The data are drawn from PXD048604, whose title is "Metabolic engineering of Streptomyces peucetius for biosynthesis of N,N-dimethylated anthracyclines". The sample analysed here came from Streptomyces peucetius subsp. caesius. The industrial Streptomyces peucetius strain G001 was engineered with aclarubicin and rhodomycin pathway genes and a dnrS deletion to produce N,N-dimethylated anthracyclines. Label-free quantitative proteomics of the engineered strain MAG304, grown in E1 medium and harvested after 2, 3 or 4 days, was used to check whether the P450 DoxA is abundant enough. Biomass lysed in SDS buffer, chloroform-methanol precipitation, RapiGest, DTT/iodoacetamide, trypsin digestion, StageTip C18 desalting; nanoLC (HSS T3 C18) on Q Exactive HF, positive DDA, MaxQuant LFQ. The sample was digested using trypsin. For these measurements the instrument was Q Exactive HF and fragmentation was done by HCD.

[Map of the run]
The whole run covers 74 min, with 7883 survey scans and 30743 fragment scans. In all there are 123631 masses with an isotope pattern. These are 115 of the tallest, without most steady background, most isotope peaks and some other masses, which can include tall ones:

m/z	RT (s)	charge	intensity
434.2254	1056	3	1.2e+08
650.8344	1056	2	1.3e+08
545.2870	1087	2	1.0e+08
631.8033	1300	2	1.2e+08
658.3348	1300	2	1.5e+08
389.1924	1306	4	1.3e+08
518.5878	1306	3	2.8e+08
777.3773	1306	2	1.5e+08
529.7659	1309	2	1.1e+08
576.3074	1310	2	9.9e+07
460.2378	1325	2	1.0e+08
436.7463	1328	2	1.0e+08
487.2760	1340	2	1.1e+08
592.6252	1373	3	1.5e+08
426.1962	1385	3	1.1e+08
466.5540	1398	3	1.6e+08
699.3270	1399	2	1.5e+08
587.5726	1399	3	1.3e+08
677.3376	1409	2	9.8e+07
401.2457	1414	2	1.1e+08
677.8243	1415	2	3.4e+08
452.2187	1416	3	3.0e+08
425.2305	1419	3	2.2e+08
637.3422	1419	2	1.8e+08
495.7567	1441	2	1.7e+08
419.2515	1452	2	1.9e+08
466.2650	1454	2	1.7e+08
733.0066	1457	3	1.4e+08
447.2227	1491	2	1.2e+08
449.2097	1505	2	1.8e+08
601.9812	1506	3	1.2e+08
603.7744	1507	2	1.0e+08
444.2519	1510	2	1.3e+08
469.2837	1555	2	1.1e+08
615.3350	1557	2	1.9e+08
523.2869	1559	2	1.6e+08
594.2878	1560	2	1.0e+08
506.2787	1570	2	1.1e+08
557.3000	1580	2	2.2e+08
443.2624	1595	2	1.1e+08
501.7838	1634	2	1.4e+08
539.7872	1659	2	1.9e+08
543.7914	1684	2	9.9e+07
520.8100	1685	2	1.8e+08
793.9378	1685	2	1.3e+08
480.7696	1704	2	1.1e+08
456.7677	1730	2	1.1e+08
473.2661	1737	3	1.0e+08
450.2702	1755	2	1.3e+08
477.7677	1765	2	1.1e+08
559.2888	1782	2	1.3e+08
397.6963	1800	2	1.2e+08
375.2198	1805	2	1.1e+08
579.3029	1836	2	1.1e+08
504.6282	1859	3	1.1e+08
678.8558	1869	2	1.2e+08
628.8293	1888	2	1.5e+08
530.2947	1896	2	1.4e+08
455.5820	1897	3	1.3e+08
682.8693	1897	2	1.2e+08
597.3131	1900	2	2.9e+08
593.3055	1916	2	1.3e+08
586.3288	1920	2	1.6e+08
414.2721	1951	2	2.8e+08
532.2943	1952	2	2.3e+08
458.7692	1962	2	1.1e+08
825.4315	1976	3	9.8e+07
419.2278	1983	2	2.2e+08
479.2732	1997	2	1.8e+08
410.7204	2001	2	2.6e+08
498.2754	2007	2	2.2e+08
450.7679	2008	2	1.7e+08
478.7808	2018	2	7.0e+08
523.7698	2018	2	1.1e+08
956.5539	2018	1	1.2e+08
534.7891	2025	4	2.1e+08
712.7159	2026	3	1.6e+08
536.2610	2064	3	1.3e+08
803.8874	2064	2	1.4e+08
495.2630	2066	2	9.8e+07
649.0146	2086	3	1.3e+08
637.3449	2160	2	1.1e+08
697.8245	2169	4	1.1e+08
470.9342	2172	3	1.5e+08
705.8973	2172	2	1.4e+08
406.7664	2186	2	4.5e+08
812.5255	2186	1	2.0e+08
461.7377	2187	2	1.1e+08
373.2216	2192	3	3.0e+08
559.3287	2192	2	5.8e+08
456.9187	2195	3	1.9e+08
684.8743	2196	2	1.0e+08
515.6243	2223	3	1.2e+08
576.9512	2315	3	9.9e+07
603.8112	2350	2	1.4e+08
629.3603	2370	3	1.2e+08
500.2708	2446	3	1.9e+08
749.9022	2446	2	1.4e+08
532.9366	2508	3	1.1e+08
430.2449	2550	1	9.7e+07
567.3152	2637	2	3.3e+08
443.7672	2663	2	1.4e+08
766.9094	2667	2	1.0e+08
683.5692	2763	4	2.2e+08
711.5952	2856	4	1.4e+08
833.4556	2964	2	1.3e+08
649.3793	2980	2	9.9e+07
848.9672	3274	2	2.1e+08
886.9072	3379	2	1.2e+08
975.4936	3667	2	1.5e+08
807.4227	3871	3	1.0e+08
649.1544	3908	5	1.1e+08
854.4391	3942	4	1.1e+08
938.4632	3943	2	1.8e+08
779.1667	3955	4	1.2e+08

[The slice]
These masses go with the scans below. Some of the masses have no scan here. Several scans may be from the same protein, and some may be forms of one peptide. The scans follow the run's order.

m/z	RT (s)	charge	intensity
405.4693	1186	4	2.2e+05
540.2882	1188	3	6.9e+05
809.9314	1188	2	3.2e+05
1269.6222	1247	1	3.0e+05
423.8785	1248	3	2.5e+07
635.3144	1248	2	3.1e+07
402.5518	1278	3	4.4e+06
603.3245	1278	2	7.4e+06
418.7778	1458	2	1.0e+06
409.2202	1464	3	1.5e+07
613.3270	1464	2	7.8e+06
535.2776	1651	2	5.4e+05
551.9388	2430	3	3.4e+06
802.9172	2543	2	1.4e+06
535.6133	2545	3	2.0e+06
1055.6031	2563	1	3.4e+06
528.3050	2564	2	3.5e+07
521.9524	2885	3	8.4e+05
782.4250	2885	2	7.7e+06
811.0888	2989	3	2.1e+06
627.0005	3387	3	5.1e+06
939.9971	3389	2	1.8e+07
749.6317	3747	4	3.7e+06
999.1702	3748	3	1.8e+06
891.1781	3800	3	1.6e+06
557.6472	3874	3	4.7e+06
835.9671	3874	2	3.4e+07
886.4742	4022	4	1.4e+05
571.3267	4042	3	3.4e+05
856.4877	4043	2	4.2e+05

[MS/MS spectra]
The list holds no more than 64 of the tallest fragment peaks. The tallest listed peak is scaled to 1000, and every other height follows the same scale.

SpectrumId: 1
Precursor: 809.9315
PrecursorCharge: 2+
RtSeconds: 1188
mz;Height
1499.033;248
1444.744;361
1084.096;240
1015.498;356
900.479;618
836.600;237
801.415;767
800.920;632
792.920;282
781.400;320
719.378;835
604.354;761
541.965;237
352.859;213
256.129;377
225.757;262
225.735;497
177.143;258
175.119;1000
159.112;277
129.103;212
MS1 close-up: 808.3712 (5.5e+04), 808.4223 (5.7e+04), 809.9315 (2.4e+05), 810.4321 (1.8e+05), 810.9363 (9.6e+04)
Assignment: VSSVQGKVDDATTRR
Conf.: toss-up, 60%
Close rivals: none close
Matched peaks:
y1: 175.119
y5: 604.354
y6: 719.378
b9: 900.479
b10: 1015.498
b14: 1444.744
b3-18: 256.129
a2: 159.112
parent-18^2: 800.920
parent-17^2: 801.415

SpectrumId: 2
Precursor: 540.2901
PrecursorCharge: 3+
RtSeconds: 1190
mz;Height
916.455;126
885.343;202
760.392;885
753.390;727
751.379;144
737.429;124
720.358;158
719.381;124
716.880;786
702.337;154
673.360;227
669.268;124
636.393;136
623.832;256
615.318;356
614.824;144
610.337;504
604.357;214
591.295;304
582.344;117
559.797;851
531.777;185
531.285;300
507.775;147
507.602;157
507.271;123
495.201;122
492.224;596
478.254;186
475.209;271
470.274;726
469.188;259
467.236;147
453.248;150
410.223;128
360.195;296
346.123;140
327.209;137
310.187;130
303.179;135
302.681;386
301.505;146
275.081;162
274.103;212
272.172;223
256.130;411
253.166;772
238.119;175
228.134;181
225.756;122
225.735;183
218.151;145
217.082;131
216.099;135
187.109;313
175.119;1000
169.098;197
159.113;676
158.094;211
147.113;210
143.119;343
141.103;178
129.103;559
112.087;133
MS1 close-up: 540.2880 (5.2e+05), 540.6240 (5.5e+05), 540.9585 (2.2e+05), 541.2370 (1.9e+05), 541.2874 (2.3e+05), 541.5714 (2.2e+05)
Assignment: VSSVQGKVDDATTRR
Conf.: near certain, 99%
Close rivals: none close
Matched peaks:
y1: 175.119
y5: 604.357
y5^2: 302.681
y6: 719.381
y6^2: 360.195
y8^2: 467.236
y9^2: 531.285
y10^2: 559.797
y11^2: 623.832
y12^2: 673.360
y13^2: 716.880
y13^3: 478.254
y14^2: 760.392
b2: 187.109
y1-17: 158.094
y8-17: 916.455
y11-18^2: 614.824
y11-17^2: 615.318
y14-18^2: 751.379
b2-18: 169.098
b3-18: 256.130
a2: 159.113
int VQ: 228.134
immonium R-17: 112.087

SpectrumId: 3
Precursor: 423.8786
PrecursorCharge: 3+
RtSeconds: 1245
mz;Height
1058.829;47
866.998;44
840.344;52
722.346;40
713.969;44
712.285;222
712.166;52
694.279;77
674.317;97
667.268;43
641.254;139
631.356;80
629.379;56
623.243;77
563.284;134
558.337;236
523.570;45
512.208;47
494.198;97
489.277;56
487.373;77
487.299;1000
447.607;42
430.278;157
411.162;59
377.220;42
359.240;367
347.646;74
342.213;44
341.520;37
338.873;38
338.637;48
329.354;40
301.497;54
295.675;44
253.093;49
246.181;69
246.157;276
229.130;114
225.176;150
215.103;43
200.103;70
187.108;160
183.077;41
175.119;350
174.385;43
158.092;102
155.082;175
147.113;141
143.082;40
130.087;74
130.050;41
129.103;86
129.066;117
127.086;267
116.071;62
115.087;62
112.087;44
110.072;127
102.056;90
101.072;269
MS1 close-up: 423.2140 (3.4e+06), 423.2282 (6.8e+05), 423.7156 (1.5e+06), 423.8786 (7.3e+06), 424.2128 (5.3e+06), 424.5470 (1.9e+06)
Assignment: TDHGTEAAGALAR
Conf.: near certain, 99%
Close rivals: none close
From: Helix-turn-helix domain-containing protein (OGH68_12710, A0ABY6I5Z3)
Matched peaks:
y1: 175.119
y2: 246.157
y3: 359.240
y4: 430.278
y5: 487.299
y6: 558.337
y7: 629.379
b4: 411.162
b5: 512.208
b6: 641.254
b7: 712.285
b9: 840.344
y1-17: 158.092
y2-17: 229.130
y3-17: 342.213
b5-18: 494.198
b6-18: 623.243
b7-18: 694.279
b7-18^2: 347.646
int AG-28: 101.072
int AA-28: 115.087
int AG: 129.066
int AA: 143.082
int AAG: 200.103
int DH: 253.093
immonium E: 102.056
immonium H: 110.072
immonium R-17: 112.087

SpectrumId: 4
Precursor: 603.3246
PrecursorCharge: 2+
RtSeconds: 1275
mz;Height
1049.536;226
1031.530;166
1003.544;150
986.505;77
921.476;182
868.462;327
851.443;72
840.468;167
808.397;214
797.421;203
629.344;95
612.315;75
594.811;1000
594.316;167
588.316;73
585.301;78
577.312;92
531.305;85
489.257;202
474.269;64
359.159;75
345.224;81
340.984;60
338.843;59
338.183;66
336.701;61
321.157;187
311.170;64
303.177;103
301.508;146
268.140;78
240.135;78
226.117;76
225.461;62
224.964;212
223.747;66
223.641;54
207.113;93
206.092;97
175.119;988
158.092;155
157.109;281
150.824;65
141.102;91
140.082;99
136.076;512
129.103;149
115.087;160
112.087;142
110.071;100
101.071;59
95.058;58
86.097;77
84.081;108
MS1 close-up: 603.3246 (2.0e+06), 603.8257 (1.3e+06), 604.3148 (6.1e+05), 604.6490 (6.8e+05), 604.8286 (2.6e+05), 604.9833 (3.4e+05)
Assignment: RQLGSSPAAYR
Conf.: near certain, 99%
Close rivals: none close
From: Helix-turn-helix domain-containing protein (OGH68_12710, A0ABY6I5Z3)
Matched peaks:
y1: 175.119
y2: 338.183
y5: 577.312
y8: 808.397
y9: 921.476
y10: 1049.536
b6: 629.344
b8: 797.421
b9: 868.462
b10: 1031.530
y1-18: 157.109
y1-17: 158.092
y2-17: 321.157
b2-17: 268.140
b6-17: 612.315
b9-17: 851.443
a9: 840.468
parent-18^2: 594.316
parent-17^2: 594.811
int PAA: 240.135
immonium L/I: 86.097
immonium Q: 101.071
immonium R-17: 112.087
immonium Y: 136.076

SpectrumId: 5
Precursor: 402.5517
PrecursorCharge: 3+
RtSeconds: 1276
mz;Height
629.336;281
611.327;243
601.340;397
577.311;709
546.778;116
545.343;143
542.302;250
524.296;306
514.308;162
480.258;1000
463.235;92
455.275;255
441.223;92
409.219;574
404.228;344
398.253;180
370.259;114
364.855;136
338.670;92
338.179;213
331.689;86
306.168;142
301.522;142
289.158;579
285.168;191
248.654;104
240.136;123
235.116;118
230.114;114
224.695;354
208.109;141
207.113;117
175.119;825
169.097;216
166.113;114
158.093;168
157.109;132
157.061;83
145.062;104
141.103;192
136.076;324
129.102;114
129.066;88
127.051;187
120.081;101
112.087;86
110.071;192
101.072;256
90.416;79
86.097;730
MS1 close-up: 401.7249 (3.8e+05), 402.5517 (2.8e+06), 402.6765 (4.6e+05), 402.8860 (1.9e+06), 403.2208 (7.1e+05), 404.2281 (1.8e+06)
The same neutral mass as scan 4, in a different charge state and at about the same time. Recurring here: that scan's b6, y1, y2 and y5.
Assignment: RQLGSSPAAYR
Conf.: near certain, 99%
Close rivals: none close
From: Helix-turn-helix domain-containing protein (OGH68_12710, A0ABY6I5Z3)
Matched peaks:
y1: 175.119
y2: 338.179
y3: 409.219
y4: 480.258
y5: 577.311
y5^2: 289.158
b2: 285.168
b3: 398.253
b4: 455.275
b5: 542.302
b6: 629.336
y1-18: 157.109
y1-17: 158.093
y4-17: 463.235
b5-18: 524.296
b6-18: 611.327
b6-18^2: 306.168
a3: 370.259
a5: 514.308
a6: 601.340
int GS-18: 127.051
int PA-28: 141.103
int GS: 145.062
int PA: 169.097
int PAA: 240.136
immonium L/I: 86.097
immonium Q: 101.072
immonium R-17: 112.087
immonium Y: 136.076

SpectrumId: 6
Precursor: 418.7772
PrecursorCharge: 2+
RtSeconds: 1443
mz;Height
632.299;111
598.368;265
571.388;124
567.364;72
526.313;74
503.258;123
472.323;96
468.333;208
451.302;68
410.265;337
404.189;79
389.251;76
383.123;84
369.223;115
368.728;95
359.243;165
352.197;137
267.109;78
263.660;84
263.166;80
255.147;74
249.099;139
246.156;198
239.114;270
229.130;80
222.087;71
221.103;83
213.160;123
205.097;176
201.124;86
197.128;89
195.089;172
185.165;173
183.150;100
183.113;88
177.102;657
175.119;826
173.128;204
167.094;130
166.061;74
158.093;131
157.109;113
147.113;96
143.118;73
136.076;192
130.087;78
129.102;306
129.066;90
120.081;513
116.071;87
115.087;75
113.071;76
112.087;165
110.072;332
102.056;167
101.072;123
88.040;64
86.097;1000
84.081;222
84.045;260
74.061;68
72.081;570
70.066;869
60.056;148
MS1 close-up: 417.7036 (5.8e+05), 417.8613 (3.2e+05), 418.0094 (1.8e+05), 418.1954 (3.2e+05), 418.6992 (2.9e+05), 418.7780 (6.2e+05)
Assignment: RLVVPPR
Conf.: likely, 80%
Close rivals: none close
From: Helix-turn-helix domain-containing protein (OGH68_12710, A0ABY6I5Z3), if the peptide is right
Matched peaks:
y1: 175.119
y3: 369.223
y5: 567.364
b4: 468.333
y1-18: 157.109
y1-17: 158.093
y2-17: 255.147
y3-17: 352.197
b4-17: 451.302
parent-17^2: 410.265
immonium P: 70.066
immonium V: 72.081
immonium L/I: 86.097
immonium R-17: 112.087

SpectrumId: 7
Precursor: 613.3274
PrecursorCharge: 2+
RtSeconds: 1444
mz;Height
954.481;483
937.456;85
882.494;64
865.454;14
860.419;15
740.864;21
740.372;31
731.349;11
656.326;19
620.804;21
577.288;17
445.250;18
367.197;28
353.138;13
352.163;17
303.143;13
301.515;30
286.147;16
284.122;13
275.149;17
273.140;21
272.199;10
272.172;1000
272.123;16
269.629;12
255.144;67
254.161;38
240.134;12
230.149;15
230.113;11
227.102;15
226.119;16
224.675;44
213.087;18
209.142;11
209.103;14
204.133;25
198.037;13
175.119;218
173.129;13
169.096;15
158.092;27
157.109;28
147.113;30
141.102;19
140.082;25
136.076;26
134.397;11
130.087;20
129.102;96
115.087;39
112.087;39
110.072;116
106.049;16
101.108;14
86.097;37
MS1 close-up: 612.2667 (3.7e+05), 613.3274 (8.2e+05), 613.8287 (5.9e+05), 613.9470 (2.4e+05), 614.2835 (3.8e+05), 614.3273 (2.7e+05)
Assignment: RYPSVHVDPR
Conf.: very likely, 90%
Close rivals: none close
From: Helix-turn-helix domain-containing protein (OGH68_12710, A0ABY6I5Z3)
Matched peaks:
y1: 175.119
y2: 272.172
b6: 740.372
b8: 954.481
y1-18: 157.109
y1-17: 158.092
y2-18: 254.161
y2-17: 255.144
b2-17: 303.143
b8-17: 937.456
int DP: 213.087
int HVD: 352.163
immonium H: 110.072
immonium R-17: 112.087
immonium Y: 136.076

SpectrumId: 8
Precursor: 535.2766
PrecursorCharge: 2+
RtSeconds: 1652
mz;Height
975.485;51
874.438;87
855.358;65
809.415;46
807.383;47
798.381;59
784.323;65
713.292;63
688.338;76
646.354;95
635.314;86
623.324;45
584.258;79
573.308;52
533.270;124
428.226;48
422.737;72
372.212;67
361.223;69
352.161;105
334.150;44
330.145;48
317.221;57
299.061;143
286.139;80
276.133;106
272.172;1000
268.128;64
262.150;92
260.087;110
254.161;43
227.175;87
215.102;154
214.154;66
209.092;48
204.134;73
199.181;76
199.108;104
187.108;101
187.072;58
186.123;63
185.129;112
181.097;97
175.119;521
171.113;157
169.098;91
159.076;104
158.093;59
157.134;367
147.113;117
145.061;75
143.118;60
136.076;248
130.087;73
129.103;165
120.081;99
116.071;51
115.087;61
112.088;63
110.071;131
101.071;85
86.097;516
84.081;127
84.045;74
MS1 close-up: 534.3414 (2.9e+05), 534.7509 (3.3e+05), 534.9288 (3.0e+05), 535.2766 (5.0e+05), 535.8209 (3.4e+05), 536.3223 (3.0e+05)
Compared with scan 7, the neutral mass is about 156.10 Da lighter. Recurring here: that scan's y1 and y2. Moved by the same mass: that scan's b8 to 798.381 (b7 here).
Assignment: YPSVHVDPR
Conf.: very likely, 95%
Close rivals: none close
From: Helix-turn-helix domain-containing protein (OGH68_12710, A0ABY6I5Z3)
Matched peaks:
y1: 175.119
y2: 272.172
y5: 623.324
y7: 809.415
b7: 798.381
y1-17: 158.093
y2-18: 254.161
b3-18: 330.145
int HVD: 352.161
int PSVHVD: 635.314
immonium H: 110.071
immonium R-17: 112.088
immonium Y: 136.076

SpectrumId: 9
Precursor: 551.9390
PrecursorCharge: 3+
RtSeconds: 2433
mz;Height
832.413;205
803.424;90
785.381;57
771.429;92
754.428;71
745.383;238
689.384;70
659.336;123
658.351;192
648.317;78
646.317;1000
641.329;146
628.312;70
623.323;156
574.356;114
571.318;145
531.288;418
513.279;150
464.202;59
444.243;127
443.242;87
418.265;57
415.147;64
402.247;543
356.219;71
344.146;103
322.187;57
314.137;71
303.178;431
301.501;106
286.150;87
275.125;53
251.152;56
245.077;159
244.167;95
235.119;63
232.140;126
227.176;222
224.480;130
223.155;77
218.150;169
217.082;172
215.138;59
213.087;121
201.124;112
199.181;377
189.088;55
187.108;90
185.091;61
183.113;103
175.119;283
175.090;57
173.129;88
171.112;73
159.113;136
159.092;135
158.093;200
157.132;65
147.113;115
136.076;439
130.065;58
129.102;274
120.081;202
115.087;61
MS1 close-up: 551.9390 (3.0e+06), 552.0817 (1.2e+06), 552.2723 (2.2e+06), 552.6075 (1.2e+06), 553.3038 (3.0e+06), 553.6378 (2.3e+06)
Assignment: LLETSDYSVDEVAGR
Conf.: near certain, 99%
Close rivals: none close
From: Helix-turn-helix domain-containing protein (OGH68_12710, A0ABY6I5Z3)
Matched peaks:
y1: 175.119
y2: 232.140
y3: 303.178
y4: 402.247
y5: 531.288
y6: 646.317
y7: 745.383
y8: 832.413
b2: 227.176
b3: 356.219
y1-17: 158.093
y3-17: 286.150
y5-18: 513.279
y6-18: 628.312
a2: 199.181
int SV-28: 159.113
int VA: 171.112
int SV: 187.108
int TS: 189.088
int DE-28: 217.082
int DE: 245.077
int VDE: 344.146
immonium Y: 136.076

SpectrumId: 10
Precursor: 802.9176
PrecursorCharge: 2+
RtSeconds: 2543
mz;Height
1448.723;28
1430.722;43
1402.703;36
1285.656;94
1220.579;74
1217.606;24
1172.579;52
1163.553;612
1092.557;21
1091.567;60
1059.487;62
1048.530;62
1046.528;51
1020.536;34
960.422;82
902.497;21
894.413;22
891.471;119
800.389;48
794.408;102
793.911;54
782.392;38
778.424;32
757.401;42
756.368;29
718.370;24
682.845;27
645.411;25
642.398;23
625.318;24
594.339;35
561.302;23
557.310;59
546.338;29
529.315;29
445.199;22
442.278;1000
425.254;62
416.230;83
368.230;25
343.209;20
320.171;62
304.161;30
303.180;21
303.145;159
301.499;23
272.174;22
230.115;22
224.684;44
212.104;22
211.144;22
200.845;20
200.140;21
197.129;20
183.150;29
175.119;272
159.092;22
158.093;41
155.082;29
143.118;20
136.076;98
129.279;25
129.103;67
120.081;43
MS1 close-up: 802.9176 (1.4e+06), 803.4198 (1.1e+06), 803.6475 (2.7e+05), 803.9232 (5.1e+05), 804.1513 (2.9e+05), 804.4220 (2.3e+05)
Assignment: YRLLVC[Carbamidomethyl]GGEDGPLR
Conf.: near certain, 99%
Close rivals: none close
From: Helix-turn-helix domain-containing protein (OGH68_12710, A0ABY6I5Z3)
Matched peaks:
y1: 175.119
y4: 442.278
y5: 557.310
y8: 800.389
y9: 960.422
y10: 1059.487
y11: 1172.579
y12: 1285.656
b2: 320.171
b4: 546.338
b5: 645.411
b9: 1048.530
b10: 1163.553
b11: 1220.579
b13: 1430.722
y1-17: 158.093
y3-17: 368.230
y4-17: 425.254
y8-18: 782.392
b2-17: 303.145
b3-17: 416.230
b4-17: 529.315
a9: 1020.536
parent-18^2: 793.911
parent-17^2: 794.408
int GP: 155.082
int PL-28: 183.150
int PL: 211.144
immonium Y: 136.076

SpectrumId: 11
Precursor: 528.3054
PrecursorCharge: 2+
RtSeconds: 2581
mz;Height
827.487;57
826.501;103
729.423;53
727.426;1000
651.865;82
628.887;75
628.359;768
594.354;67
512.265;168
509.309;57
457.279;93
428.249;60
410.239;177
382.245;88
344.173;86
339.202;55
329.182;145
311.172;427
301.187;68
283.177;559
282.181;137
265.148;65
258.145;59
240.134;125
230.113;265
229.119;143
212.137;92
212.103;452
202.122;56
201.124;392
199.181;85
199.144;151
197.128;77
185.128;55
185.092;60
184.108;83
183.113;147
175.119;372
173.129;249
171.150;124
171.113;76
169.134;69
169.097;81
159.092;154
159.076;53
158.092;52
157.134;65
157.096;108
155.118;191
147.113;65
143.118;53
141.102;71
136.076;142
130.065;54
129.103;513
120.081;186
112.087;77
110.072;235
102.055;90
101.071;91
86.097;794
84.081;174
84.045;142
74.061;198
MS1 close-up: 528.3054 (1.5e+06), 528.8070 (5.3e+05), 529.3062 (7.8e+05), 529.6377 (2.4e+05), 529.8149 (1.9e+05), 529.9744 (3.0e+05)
Assignment: AGTVVVPAWR
Conf.: very likely, 90%
Close rivals: none close
From: Helix-turn-helix domain-containing protein (OGH68_12710, A0ABY6I5Z3)
Matched peaks:
y1: 175.119
y5: 628.359
y6: 727.426
y7: 826.501
b3: 230.113
b4: 329.182
b5: 428.249
y1-17: 158.092
y2-17: 344.173
y4-17: 512.265
b3-18: 212.103
b4-18: 311.172
b5-18: 410.239
b6-18: 509.309
a2: 101.071
a3: 202.122
a4: 301.187
int GTV-18: 240.134
int GTV: 258.145
immonium T: 74.061
immonium R-17: 112.087
immonium W: 159.092

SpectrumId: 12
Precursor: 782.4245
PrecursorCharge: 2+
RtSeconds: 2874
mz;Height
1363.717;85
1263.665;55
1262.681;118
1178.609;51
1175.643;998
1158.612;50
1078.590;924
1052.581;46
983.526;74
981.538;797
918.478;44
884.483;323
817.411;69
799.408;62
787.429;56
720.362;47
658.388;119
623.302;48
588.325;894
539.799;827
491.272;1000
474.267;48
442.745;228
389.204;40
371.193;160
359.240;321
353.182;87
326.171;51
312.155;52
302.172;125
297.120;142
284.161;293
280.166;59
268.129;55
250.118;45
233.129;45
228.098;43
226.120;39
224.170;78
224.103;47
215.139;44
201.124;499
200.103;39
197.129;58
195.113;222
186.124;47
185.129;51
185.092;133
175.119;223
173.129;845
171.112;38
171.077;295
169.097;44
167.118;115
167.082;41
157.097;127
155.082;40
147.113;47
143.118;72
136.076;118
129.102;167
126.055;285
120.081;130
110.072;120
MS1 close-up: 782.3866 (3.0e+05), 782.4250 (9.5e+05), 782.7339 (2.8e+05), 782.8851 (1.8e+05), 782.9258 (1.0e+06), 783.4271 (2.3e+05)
Assignment: SITSPPPPEALDALR
Conf.: near certain, 99%
Close rivals: none close
From: Helix-turn-helix domain-containing protein (OGH68_12710, A0ABY6I5Z3)
Matched peaks:
y1: 175.119
y3: 359.240
y4: 474.267
y6: 658.388
y7: 787.429
y8: 884.483
y8^2: 442.745
y9: 981.538
y9^2: 491.272
y10: 1078.590
y10^2: 539.799
y11: 1175.643
y11^2: 588.325
y12: 1262.681
y13: 1363.717
b2: 201.124
b3: 302.172
b4: 389.204
y11-17: 1158.612
b3-18: 284.161
b4-18: 371.193
a2: 173.129
int SP-28: 157.097
int SP-18: 167.082
int PP-28: 167.118
int SP: 185.092
int AL: 185.129
int PP: 195.113
int IT-18: 197.129
int IT: 215.139
int PPEALD: 623.302

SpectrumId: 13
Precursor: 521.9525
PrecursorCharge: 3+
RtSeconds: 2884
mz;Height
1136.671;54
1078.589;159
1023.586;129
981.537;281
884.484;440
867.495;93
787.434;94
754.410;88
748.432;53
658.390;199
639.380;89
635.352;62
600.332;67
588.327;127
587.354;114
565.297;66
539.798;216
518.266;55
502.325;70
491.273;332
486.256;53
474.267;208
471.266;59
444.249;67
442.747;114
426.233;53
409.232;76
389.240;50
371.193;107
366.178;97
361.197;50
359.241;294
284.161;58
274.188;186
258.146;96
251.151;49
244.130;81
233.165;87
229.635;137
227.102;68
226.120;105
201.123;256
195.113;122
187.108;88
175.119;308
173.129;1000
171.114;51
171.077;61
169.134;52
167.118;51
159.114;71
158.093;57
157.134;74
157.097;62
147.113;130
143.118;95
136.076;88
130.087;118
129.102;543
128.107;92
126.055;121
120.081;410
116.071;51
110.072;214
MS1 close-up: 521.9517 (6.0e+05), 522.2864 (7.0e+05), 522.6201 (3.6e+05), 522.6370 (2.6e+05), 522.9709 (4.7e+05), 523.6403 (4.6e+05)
Same neutral mass as scan 12, in a different charge state and at about the same time. Shared peaks include scan 12's y7, y8, y8^2, y9, y9^2, y10, y10^2 and y11^2.
Assignment: SITSPPPPEALDALR
Conf.: near certain, 99%
Close rivals: none close
From: Helix-turn-helix domain-containing protein (OGH68_12710, A0ABY6I5Z3)
Matched peaks:
y1: 175.119
y3: 359.241
y4: 474.267
y5: 587.354
y6: 658.390
y7: 787.434
y8: 884.484
y8^2: 442.747
y9: 981.537
y9^2: 491.273
y10: 1078.589
y10^2: 539.798
y11^2: 588.327
b2: 201.123
b5: 486.256
y1-17: 158.093
b3-18: 284.161
b4-18: 371.193
b6-18: 565.297
a2: 173.129
int PP-28: 167.118
int PP: 195.113
int PE: 227.102
Likely also present: VSDKLGVIDHLLEK (3+), giving y1 147.113, b2 187.108, y3 389.240, y4 502.325, b6 600.332, y5 639.380, y6 754.410, y7 867.495, y9 1023.586, y10 1136.671

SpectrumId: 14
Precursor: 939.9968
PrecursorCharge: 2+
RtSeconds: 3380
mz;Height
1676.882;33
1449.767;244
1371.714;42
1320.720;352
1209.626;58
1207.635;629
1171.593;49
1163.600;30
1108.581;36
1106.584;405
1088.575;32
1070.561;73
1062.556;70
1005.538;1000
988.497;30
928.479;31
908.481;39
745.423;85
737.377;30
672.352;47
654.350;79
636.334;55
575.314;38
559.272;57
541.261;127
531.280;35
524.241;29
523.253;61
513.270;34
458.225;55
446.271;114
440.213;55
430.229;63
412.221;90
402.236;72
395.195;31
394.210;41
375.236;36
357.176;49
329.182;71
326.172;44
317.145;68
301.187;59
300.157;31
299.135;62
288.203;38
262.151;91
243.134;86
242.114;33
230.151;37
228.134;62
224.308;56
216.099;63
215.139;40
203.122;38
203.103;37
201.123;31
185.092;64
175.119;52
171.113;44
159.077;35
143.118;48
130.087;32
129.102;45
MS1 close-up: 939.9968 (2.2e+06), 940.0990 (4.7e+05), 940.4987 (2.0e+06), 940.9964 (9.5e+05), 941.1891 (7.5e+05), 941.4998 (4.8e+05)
Assignment: TTGGLELTTPYGLEAISR
Conf.: near certain, 99%
Close rivals: none close
From: Helix-turn-helix domain-containing protein (OGH68_12710, A0ABY6I5Z3)
Matched peaks:
y1: 175.119
y2: 262.151
y3: 375.236
y4: 446.271
y5: 575.314
y7: 745.423
y8: 908.481
y9: 1005.538
y10: 1106.584
y11: 1207.635
y12: 1320.720
y13: 1449.767
y16: 1676.882
b2: 203.103
b4: 317.145
b5: 430.229
b6: 559.272
b7: 672.352
y9-17: 988.497
y10-18: 1088.575
b2-18: 185.092
b3-18: 242.114
b4-18: 299.135
b5-18: 412.221
b6-18: 541.261
b7-18: 654.350
a5: 402.236
a6: 531.280
int GL-28: 143.118
int TG: 159.077
int GL: 171.113
int IS: 201.123
int LT: 215.139
int TGG: 216.099
int GGL: 228.134
int LE: 243.134
int GLE: 300.157
int TGGL: 329.182
int GGLE: 357.176

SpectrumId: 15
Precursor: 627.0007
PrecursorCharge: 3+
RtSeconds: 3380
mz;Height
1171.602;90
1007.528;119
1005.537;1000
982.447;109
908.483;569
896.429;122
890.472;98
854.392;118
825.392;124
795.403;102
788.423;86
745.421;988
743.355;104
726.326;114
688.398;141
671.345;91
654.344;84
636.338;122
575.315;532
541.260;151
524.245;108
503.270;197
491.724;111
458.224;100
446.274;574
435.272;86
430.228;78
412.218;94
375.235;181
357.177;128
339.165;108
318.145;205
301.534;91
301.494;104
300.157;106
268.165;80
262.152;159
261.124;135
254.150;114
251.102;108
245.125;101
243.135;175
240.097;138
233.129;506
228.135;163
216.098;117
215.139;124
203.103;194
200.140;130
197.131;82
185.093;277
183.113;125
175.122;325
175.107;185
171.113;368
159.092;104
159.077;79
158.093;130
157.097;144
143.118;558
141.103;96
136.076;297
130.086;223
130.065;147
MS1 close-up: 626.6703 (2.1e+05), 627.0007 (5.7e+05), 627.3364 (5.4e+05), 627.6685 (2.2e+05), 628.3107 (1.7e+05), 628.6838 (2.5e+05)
The same neutral mass as scan 14, at another charge and at about the same time. Recurring here: that scan's y1, y2, y3, y4, y5, y7, y8 and y9.
Assignment: TTGGLELTTPYGLEAISR
Conf.: near certain, 99%
Close rivals: none close
From: Helix-turn-helix domain-containing protein (OGH68_12710, A0ABY6I5Z3)
Matched peaks:
y1: 175.122
y2: 262.152
y3: 375.235
y4: 446.274
y5: 575.315
y6: 688.398
y7: 745.421
y8: 908.483
y9: 1005.537
y9^2: 503.270
b2: 203.103
b5: 430.228
y1-17: 158.093
y2-17: 245.125
y8-18: 890.472
b2-18: 185.093
b5-18: 412.218
b6-18: 541.260
b7-18: 654.344
a2: 175.107
int GL-28: 143.118
int TG: 159.077
int GL: 171.113
int LT: 215.139
int TGG: 216.098
int GGL: 228.135
int PY-28: 233.129
int LE: 243.135
int PY: 261.124
int GLE: 300.157
int PYG: 318.145
int GGLE: 357.177
immonium Y: 136.076

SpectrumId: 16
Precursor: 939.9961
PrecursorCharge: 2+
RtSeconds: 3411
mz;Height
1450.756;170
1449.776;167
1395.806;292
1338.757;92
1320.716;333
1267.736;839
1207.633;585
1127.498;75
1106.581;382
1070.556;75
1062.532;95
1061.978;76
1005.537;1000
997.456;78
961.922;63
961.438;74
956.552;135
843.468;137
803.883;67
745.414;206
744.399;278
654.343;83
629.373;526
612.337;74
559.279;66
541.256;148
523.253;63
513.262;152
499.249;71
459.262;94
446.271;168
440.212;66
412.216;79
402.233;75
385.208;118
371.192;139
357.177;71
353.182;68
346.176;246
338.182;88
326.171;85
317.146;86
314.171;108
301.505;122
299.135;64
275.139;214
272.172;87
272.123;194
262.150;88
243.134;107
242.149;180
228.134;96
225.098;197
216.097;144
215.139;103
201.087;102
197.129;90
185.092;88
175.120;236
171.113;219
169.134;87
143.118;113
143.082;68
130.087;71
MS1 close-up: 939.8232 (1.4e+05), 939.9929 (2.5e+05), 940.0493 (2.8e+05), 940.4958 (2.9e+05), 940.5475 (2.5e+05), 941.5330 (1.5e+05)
The same precursor as scan 14. Shared peaks include scan 14's y2, y4, y7, y9, y10, y11, y12 and y13.
Assignment: TTGGLELTTPYGLEAISR
Conf.: near certain, 99%
Close rivals: none close
From: Helix-turn-helix domain-containing protein (OGH68_12710, A0ABY6I5Z3)
Matched peaks:
y1: 175.120
y2: 262.150
y4: 446.271
y7: 745.414
y9: 1005.537
y10: 1106.581
y11: 1207.633
y12: 1320.716
y13: 1449.776
b4: 317.146
b6: 559.279
b2-18: 185.092
b4-18: 299.135
b5-18: 412.216
b6-18: 541.256
b7-18: 654.343
int TGG: 216.097
int GGL: 228.134
int LEA: 314.171
int GGLE: 357.177
int GLEA: 371.192

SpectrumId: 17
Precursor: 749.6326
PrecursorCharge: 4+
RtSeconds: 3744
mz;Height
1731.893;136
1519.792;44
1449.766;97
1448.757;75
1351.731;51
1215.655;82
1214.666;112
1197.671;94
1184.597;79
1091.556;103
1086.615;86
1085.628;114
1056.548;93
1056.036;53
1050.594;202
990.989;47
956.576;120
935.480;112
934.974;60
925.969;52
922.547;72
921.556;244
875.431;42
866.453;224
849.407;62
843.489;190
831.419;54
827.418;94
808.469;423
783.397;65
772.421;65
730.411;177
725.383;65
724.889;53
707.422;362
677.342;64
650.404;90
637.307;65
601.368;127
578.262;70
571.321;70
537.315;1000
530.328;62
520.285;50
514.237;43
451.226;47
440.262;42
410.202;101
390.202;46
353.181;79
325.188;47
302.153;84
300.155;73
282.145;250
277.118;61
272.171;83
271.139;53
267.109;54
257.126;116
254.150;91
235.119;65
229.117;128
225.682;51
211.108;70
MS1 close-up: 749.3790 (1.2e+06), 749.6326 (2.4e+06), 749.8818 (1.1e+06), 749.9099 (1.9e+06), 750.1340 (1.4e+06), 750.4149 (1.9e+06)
Assignment: EVAAGAQWALEHPDAPHEELLEALIER picked at isotope +1
Conf.: near certain, 99%
Close rivals: none close
Matched peaks:
y4: 530.328
y5: 601.368
y6: 730.411
y7: 843.489
y8: 956.576
y9: 1085.628
y10: 1214.666
y11: 1351.731
y12: 1448.757
y12^2: 724.889
y13: 1519.792
y15: 1731.893
y15^2: 866.453
y16^2: 934.974
y18^2: 1056.036
y19^2: 1091.556
y20^2: 1184.597
y23^3: 875.431
b2: 229.117
b3: 300.155
b18^3: 637.307
y16-18^2: 925.969
y17-17^2: 990.989
b2-18: 211.108
b3-18: 282.145
b4-18: 353.181
b5-18: 410.202
int GAQ: 257.126
int AAGA: 271.139
int ALEH: 451.226
y16^2 iso1: 935.480
y12 iso1: 1449.766

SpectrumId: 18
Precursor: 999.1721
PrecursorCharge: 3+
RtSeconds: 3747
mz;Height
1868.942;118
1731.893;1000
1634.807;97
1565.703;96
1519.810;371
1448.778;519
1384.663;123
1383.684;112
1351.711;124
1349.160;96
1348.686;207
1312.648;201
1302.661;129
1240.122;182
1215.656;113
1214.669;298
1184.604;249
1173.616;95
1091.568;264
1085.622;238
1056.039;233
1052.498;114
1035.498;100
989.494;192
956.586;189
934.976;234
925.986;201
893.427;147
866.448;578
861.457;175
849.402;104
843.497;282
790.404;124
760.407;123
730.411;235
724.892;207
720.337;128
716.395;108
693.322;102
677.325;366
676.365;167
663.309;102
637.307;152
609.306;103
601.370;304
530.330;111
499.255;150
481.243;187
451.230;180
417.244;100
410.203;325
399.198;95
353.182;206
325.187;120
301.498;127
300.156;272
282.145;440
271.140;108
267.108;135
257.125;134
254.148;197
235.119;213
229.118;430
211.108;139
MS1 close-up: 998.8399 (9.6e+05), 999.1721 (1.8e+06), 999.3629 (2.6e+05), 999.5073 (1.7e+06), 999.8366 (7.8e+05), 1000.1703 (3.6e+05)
Assignment: EVAAGAQWALEHPDAPHEELLEALIER picked at isotope +1
Conf.: near certain, 99%
Close rivals: none close
Matched peaks:
y3: 417.244
y4: 530.330
y5: 601.370
y6: 730.411
y7: 843.497
y8: 956.586
y9: 1085.622
y10: 1214.669
y11: 1351.711
y11^2: 676.365
y12: 1448.778
y12^2: 724.892
y13: 1519.810
y13^2: 760.407
y14: 1634.807
y15: 1731.893
y15^2: 866.448
y16: 1868.942
y16^2: 934.976
y18^2: 1056.039
y19^2: 1091.568
y20^2: 1184.604
y23^2: 1312.648
y25^2: 1383.684
b2: 229.118
b3: 300.156
b6: 499.255
y16-18^2: 925.986
y21-17^2: 1240.122
b2-18: 211.108
b3-18: 282.145
b4-18: 353.182
b5-18: 410.203
b6-18: 481.243
b7-18: 609.306
int HP: 235.119
int GAQ: 257.125
int EH: 267.108
int AAGA: 271.140
int ALEH: 451.230

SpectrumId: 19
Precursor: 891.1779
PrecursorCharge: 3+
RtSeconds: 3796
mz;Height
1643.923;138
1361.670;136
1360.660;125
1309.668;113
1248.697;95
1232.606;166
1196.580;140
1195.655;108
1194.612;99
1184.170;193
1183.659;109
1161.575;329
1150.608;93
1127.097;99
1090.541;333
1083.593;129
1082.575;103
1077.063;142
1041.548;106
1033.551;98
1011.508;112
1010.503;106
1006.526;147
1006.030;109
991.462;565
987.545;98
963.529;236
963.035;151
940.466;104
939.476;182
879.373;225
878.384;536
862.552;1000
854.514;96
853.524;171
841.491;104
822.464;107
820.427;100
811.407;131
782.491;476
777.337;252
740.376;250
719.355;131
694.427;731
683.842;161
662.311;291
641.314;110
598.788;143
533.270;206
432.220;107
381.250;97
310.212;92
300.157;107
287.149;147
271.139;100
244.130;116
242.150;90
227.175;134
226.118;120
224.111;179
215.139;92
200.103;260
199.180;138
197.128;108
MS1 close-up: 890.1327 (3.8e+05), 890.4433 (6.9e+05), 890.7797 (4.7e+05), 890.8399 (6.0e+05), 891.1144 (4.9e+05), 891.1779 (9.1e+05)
Assignment: FRSLTGSAPLQWLITQRVLQAQR picked at isotope +2
Conf.: toss-up, 60%
Close rivals: none close
From: Helix-turn-helix domain-containing protein (OGH68_12710, A0ABY6I5Z3), if the peptide is right
Matched peaks:
y19^2: 1083.593
y21^2: 1183.659
b8: 820.427
b21^2: 1184.170
b2-17: 287.149

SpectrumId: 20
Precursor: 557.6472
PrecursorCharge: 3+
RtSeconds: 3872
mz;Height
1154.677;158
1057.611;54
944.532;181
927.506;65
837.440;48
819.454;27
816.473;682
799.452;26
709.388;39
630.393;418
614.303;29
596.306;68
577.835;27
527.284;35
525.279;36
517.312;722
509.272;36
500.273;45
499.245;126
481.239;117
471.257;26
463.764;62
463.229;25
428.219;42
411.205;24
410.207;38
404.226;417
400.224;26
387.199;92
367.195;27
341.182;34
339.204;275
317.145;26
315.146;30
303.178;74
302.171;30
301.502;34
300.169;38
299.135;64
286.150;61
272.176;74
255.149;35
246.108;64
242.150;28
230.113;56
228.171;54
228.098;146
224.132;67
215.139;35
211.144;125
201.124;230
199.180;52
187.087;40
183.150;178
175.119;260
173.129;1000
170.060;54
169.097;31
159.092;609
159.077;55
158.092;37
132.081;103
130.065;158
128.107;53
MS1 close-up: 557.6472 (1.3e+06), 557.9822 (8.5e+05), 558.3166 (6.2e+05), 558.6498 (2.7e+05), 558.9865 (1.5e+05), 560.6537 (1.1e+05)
Assignment: SLTGSAPLQWLITQR
Conf.: near certain, 99%
Close rivals: none close
From: Helix-turn-helix domain-containing protein (OGH68_12710, A0ABY6I5Z3)
Matched peaks:
y1: 175.119
y2: 303.178
y3: 404.226
y4: 517.312
y5: 630.393
y6: 816.473
y7: 944.532
y8: 1057.611
y9: 1154.677
y9^2: 577.835
b2: 201.124
b3: 302.171
y1-17: 158.092
y2-17: 286.150
y3-17: 387.199
y6-17: 799.452
y6-17^2: 400.224
y7-17: 927.506
y7-18^2: 463.764
b4-18: 341.182
b5-18: 428.219
b6-18: 499.245
b7-18: 596.306
b8-18: 709.388
b9-18: 837.440
a2: 173.129
int TG: 159.077
int AP: 169.097
int PL-28: 183.150
int PL: 211.144
int LT: 215.139
int TGS-18: 228.098
int TQ: 230.113
int LQ: 242.150
int TGS: 246.108
int WL-28: 272.176
int WL: 300.169
int QW: 315.146
int TGSA: 317.145
int PLQ: 339.204
int PLQW: 525.279
immonium W: 159.092

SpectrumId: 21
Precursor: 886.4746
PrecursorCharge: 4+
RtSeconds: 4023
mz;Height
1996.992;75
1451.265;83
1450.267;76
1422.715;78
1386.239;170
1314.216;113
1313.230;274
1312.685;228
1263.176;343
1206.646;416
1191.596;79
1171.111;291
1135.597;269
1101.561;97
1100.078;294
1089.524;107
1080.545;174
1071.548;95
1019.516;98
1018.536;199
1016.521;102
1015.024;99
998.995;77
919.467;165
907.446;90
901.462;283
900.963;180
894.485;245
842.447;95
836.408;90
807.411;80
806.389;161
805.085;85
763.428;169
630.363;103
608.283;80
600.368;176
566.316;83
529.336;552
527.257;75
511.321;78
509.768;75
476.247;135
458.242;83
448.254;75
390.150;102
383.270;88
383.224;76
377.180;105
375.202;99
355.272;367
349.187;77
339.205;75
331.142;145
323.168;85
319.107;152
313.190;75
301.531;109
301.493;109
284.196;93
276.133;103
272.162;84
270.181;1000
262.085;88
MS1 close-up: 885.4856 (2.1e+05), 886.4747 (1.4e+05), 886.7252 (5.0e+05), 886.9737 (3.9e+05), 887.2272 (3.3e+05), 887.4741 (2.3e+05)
Assignment: IVGLC[Carbamidomethyl]TGAFVLAAAGLLDGRPATTHWMYAPTLAK
Conf.: near certain, 99%
Close rivals: none close
From: Helix-turn-helix domain-containing protein (OGH68_12710, A0ABY6I5Z3)
Matched peaks:
y5: 529.336
y6: 600.368
y7: 763.428
y8: 894.485
y9: 1080.545
y16^2: 900.963
y18^2: 1015.024
y19^2: 1071.548
y20^2: 1100.078
y21^2: 1135.597
y22^2: 1171.111
y23^2: 1206.646
y24^2: 1263.176
y24^3: 842.447
y25^2: 1312.685
y26^2: 1386.239
y28^2: 1450.267
b3: 270.181
b4: 383.270
b9: 919.467
b10: 1018.536
y5-18: 511.321
b9-18: 901.462
a4: 355.272
int C[Carbamidomethyl]T: 262.085
int GAF: 276.133
int VLA: 284.196
int AAGL: 313.190
int C[Carbamidomethyl]TG: 319.107
int GLC[Carbamidomethyl]: 331.142
int GAFV: 375.202
int TGAF: 377.180

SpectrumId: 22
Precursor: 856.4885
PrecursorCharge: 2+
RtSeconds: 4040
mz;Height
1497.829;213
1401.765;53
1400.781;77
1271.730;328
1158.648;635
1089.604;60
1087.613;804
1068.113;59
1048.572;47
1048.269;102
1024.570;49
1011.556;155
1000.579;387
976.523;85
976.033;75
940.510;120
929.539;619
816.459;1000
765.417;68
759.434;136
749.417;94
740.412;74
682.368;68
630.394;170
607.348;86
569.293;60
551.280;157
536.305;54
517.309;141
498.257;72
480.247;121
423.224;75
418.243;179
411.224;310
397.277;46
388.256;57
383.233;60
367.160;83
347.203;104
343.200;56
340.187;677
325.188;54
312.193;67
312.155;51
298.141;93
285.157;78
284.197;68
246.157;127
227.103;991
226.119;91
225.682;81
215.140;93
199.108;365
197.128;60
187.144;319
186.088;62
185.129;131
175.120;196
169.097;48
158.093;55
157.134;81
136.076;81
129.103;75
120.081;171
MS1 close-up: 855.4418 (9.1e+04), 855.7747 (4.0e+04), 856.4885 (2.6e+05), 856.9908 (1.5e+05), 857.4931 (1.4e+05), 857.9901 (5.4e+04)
Assignment: TLPELASALGELVATAR
Conf.: near certain, 99%
Close rivals: none close
Matched peaks:
y1: 175.120
y2: 246.157
y3: 347.203
y4: 418.243
y5: 517.309
y6: 630.394
y7: 759.434
y8: 816.459
y9: 929.539
y10: 1000.579
y11: 1087.613
y12: 1158.648
y13: 1271.730
y14: 1400.781
y15: 1497.829
y15^2: 749.417
b2: 215.140
b3: 312.193
y1-17: 158.093
y15-18^2: 740.412
b2-18: 197.128
b4-18: 423.224
b5-18: 536.305
b6-18: 607.348
b8-18: 765.417
a2: 187.144
a3: 284.197
int LA-28: 157.134
int LA: 185.129
int PE-28: 199.108
int PE: 227.103
int LPE: 340.187
int LASA: 343.200
int PELA: 411.224
int PELAS: 498.257
int PELASA: 569.293

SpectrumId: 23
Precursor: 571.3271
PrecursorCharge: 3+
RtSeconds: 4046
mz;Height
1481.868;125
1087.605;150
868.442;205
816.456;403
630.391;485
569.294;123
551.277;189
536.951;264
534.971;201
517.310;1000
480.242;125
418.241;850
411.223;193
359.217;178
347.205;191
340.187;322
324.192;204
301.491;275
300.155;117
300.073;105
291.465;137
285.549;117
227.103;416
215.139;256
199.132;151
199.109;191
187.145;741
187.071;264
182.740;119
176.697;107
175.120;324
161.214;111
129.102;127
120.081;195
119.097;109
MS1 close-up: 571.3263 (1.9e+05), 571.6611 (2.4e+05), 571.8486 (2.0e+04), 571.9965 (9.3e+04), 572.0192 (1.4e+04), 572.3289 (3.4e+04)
The same neutral mass as scan 22, at another charge and at about the same time. Recurring here: that scan's b2, y1, y3, y4, y5, y6, y8 and y11.
Assignment: TLPELASALGELVATAR
Conf.: near certain, 99%
Close rivals: none close
Matched peaks:
y1: 175.120
y3: 347.205
y4: 418.241
y5: 517.310
y6: 630.391
y8: 816.456
y11: 1087.605
b2: 215.139
a2: 187.145
int GE: 187.071
int PE-28: 199.109
int PE: 227.103
int LGE: 300.155
int LPE: 340.187
int PELA: 411.223
int PELASA: 569.294

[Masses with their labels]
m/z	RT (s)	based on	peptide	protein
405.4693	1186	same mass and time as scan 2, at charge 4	VSSVQGKVDDATTRR	-
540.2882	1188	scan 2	VSSVQGKVDDATTRR	-
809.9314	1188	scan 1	VSSVQGKVDDATTRR (uncertain)	-
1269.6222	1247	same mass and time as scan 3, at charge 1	TDHGTEAAGALAR	Helix-turn-helix domain-containing protein (A0ABY6I5Z3)
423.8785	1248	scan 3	TDHGTEAAGALAR	Helix-turn-helix domain-containing protein (A0ABY6I5Z3)
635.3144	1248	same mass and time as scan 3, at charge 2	TDHGTEAAGALAR	Helix-turn-helix domain-containing protein (A0ABY6I5Z3)
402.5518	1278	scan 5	RQLGSSPAAYR	Helix-turn-helix domain-containing protein (A0ABY6I5Z3)
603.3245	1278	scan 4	RQLGSSPAAYR	Helix-turn-helix domain-containing protein (A0ABY6I5Z3)
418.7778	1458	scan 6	RLVVPPR (uncertain)	Helix-turn-helix domain-containing protein (A0ABY6I5Z3), if the peptide is right
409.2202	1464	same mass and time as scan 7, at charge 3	RYPSVHVDPR	Helix-turn-helix domain-containing protein (A0ABY6I5Z3)
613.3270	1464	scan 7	RYPSVHVDPR	Helix-turn-helix domain-containing protein (A0ABY6I5Z3)
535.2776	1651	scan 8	YPSVHVDPR	Helix-turn-helix domain-containing protein (A0ABY6I5Z3)
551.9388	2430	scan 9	LLETSDYSVDEVAGR	Helix-turn-helix domain-containing protein (A0ABY6I5Z3)
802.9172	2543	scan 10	YRLLVC[Carbamidomethyl]GGEDGPLR	Helix-turn-helix domain-containing protein (A0ABY6I5Z3)
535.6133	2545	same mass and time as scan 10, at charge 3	YRLLVC[Carbamidomethyl]GGEDGPLR	Helix-turn-helix domain-containing protein (A0ABY6I5Z3)
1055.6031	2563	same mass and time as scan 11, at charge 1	AGTVVVPAWR	Helix-turn-helix domain-containing protein (A0ABY6I5Z3)
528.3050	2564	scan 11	AGTVVVPAWR	Helix-turn-helix domain-containing protein (A0ABY6I5Z3)
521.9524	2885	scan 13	SITSPPPPEALDALR	Helix-turn-helix domain-containing protein (A0ABY6I5Z3)
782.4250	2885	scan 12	SITSPPPPEALDALR	Helix-turn-helix domain-containing protein (A0ABY6I5Z3)
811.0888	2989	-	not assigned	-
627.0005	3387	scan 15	TTGGLELTTPYGLEAISR	Helix-turn-helix domain-containing protein (A0ABY6I5Z3)
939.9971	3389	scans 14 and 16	TTGGLELTTPYGLEAISR	Helix-turn-helix domain-containing protein (A0ABY6I5Z3)
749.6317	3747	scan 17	EVAAGAQWALEHPDAPHEELLEALIER picked at isotope +1	-
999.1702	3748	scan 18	EVAAGAQWALEHPDAPHEELLEALIER picked at isotope +1	-
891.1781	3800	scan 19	FRSLTGSAPLQWLITQRVLQAQR picked at isotope +2 (uncertain)	Helix-turn-helix domain-containing protein (A0ABY6I5Z3), if the peptide is right
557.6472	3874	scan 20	SLTGSAPLQWLITQR	Helix-turn-helix domain-containing protein (A0ABY6I5Z3)
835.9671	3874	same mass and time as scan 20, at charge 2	SLTGSAPLQWLITQR	Helix-turn-helix domain-containing protein (A0ABY6I5Z3)
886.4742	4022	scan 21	IVGLC[Carbamidomethyl]TGAFVLAAAGLLDGRPATTHWMYAPTLAK	Helix-turn-helix domain-containing protein (A0ABY6I5Z3)
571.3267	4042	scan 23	TLPELASALGELVATAR	-
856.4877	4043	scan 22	TLPELASALGELVATAR	-

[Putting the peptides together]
- Scans 3, 4, 5, 7, 8, 9, 10, 11, 12, 13, 14, 15, 16, 20 and 21: 11 peptides of Helix-turn-helix domain-containing protein (OGH68_12710, A0ABY6I5Z3). These scans cover residues 55-111, 120-163, 191-203, 269-283, 290-304 and 319-329 of its 400 residues. Scans 6 and 19 may belong here too.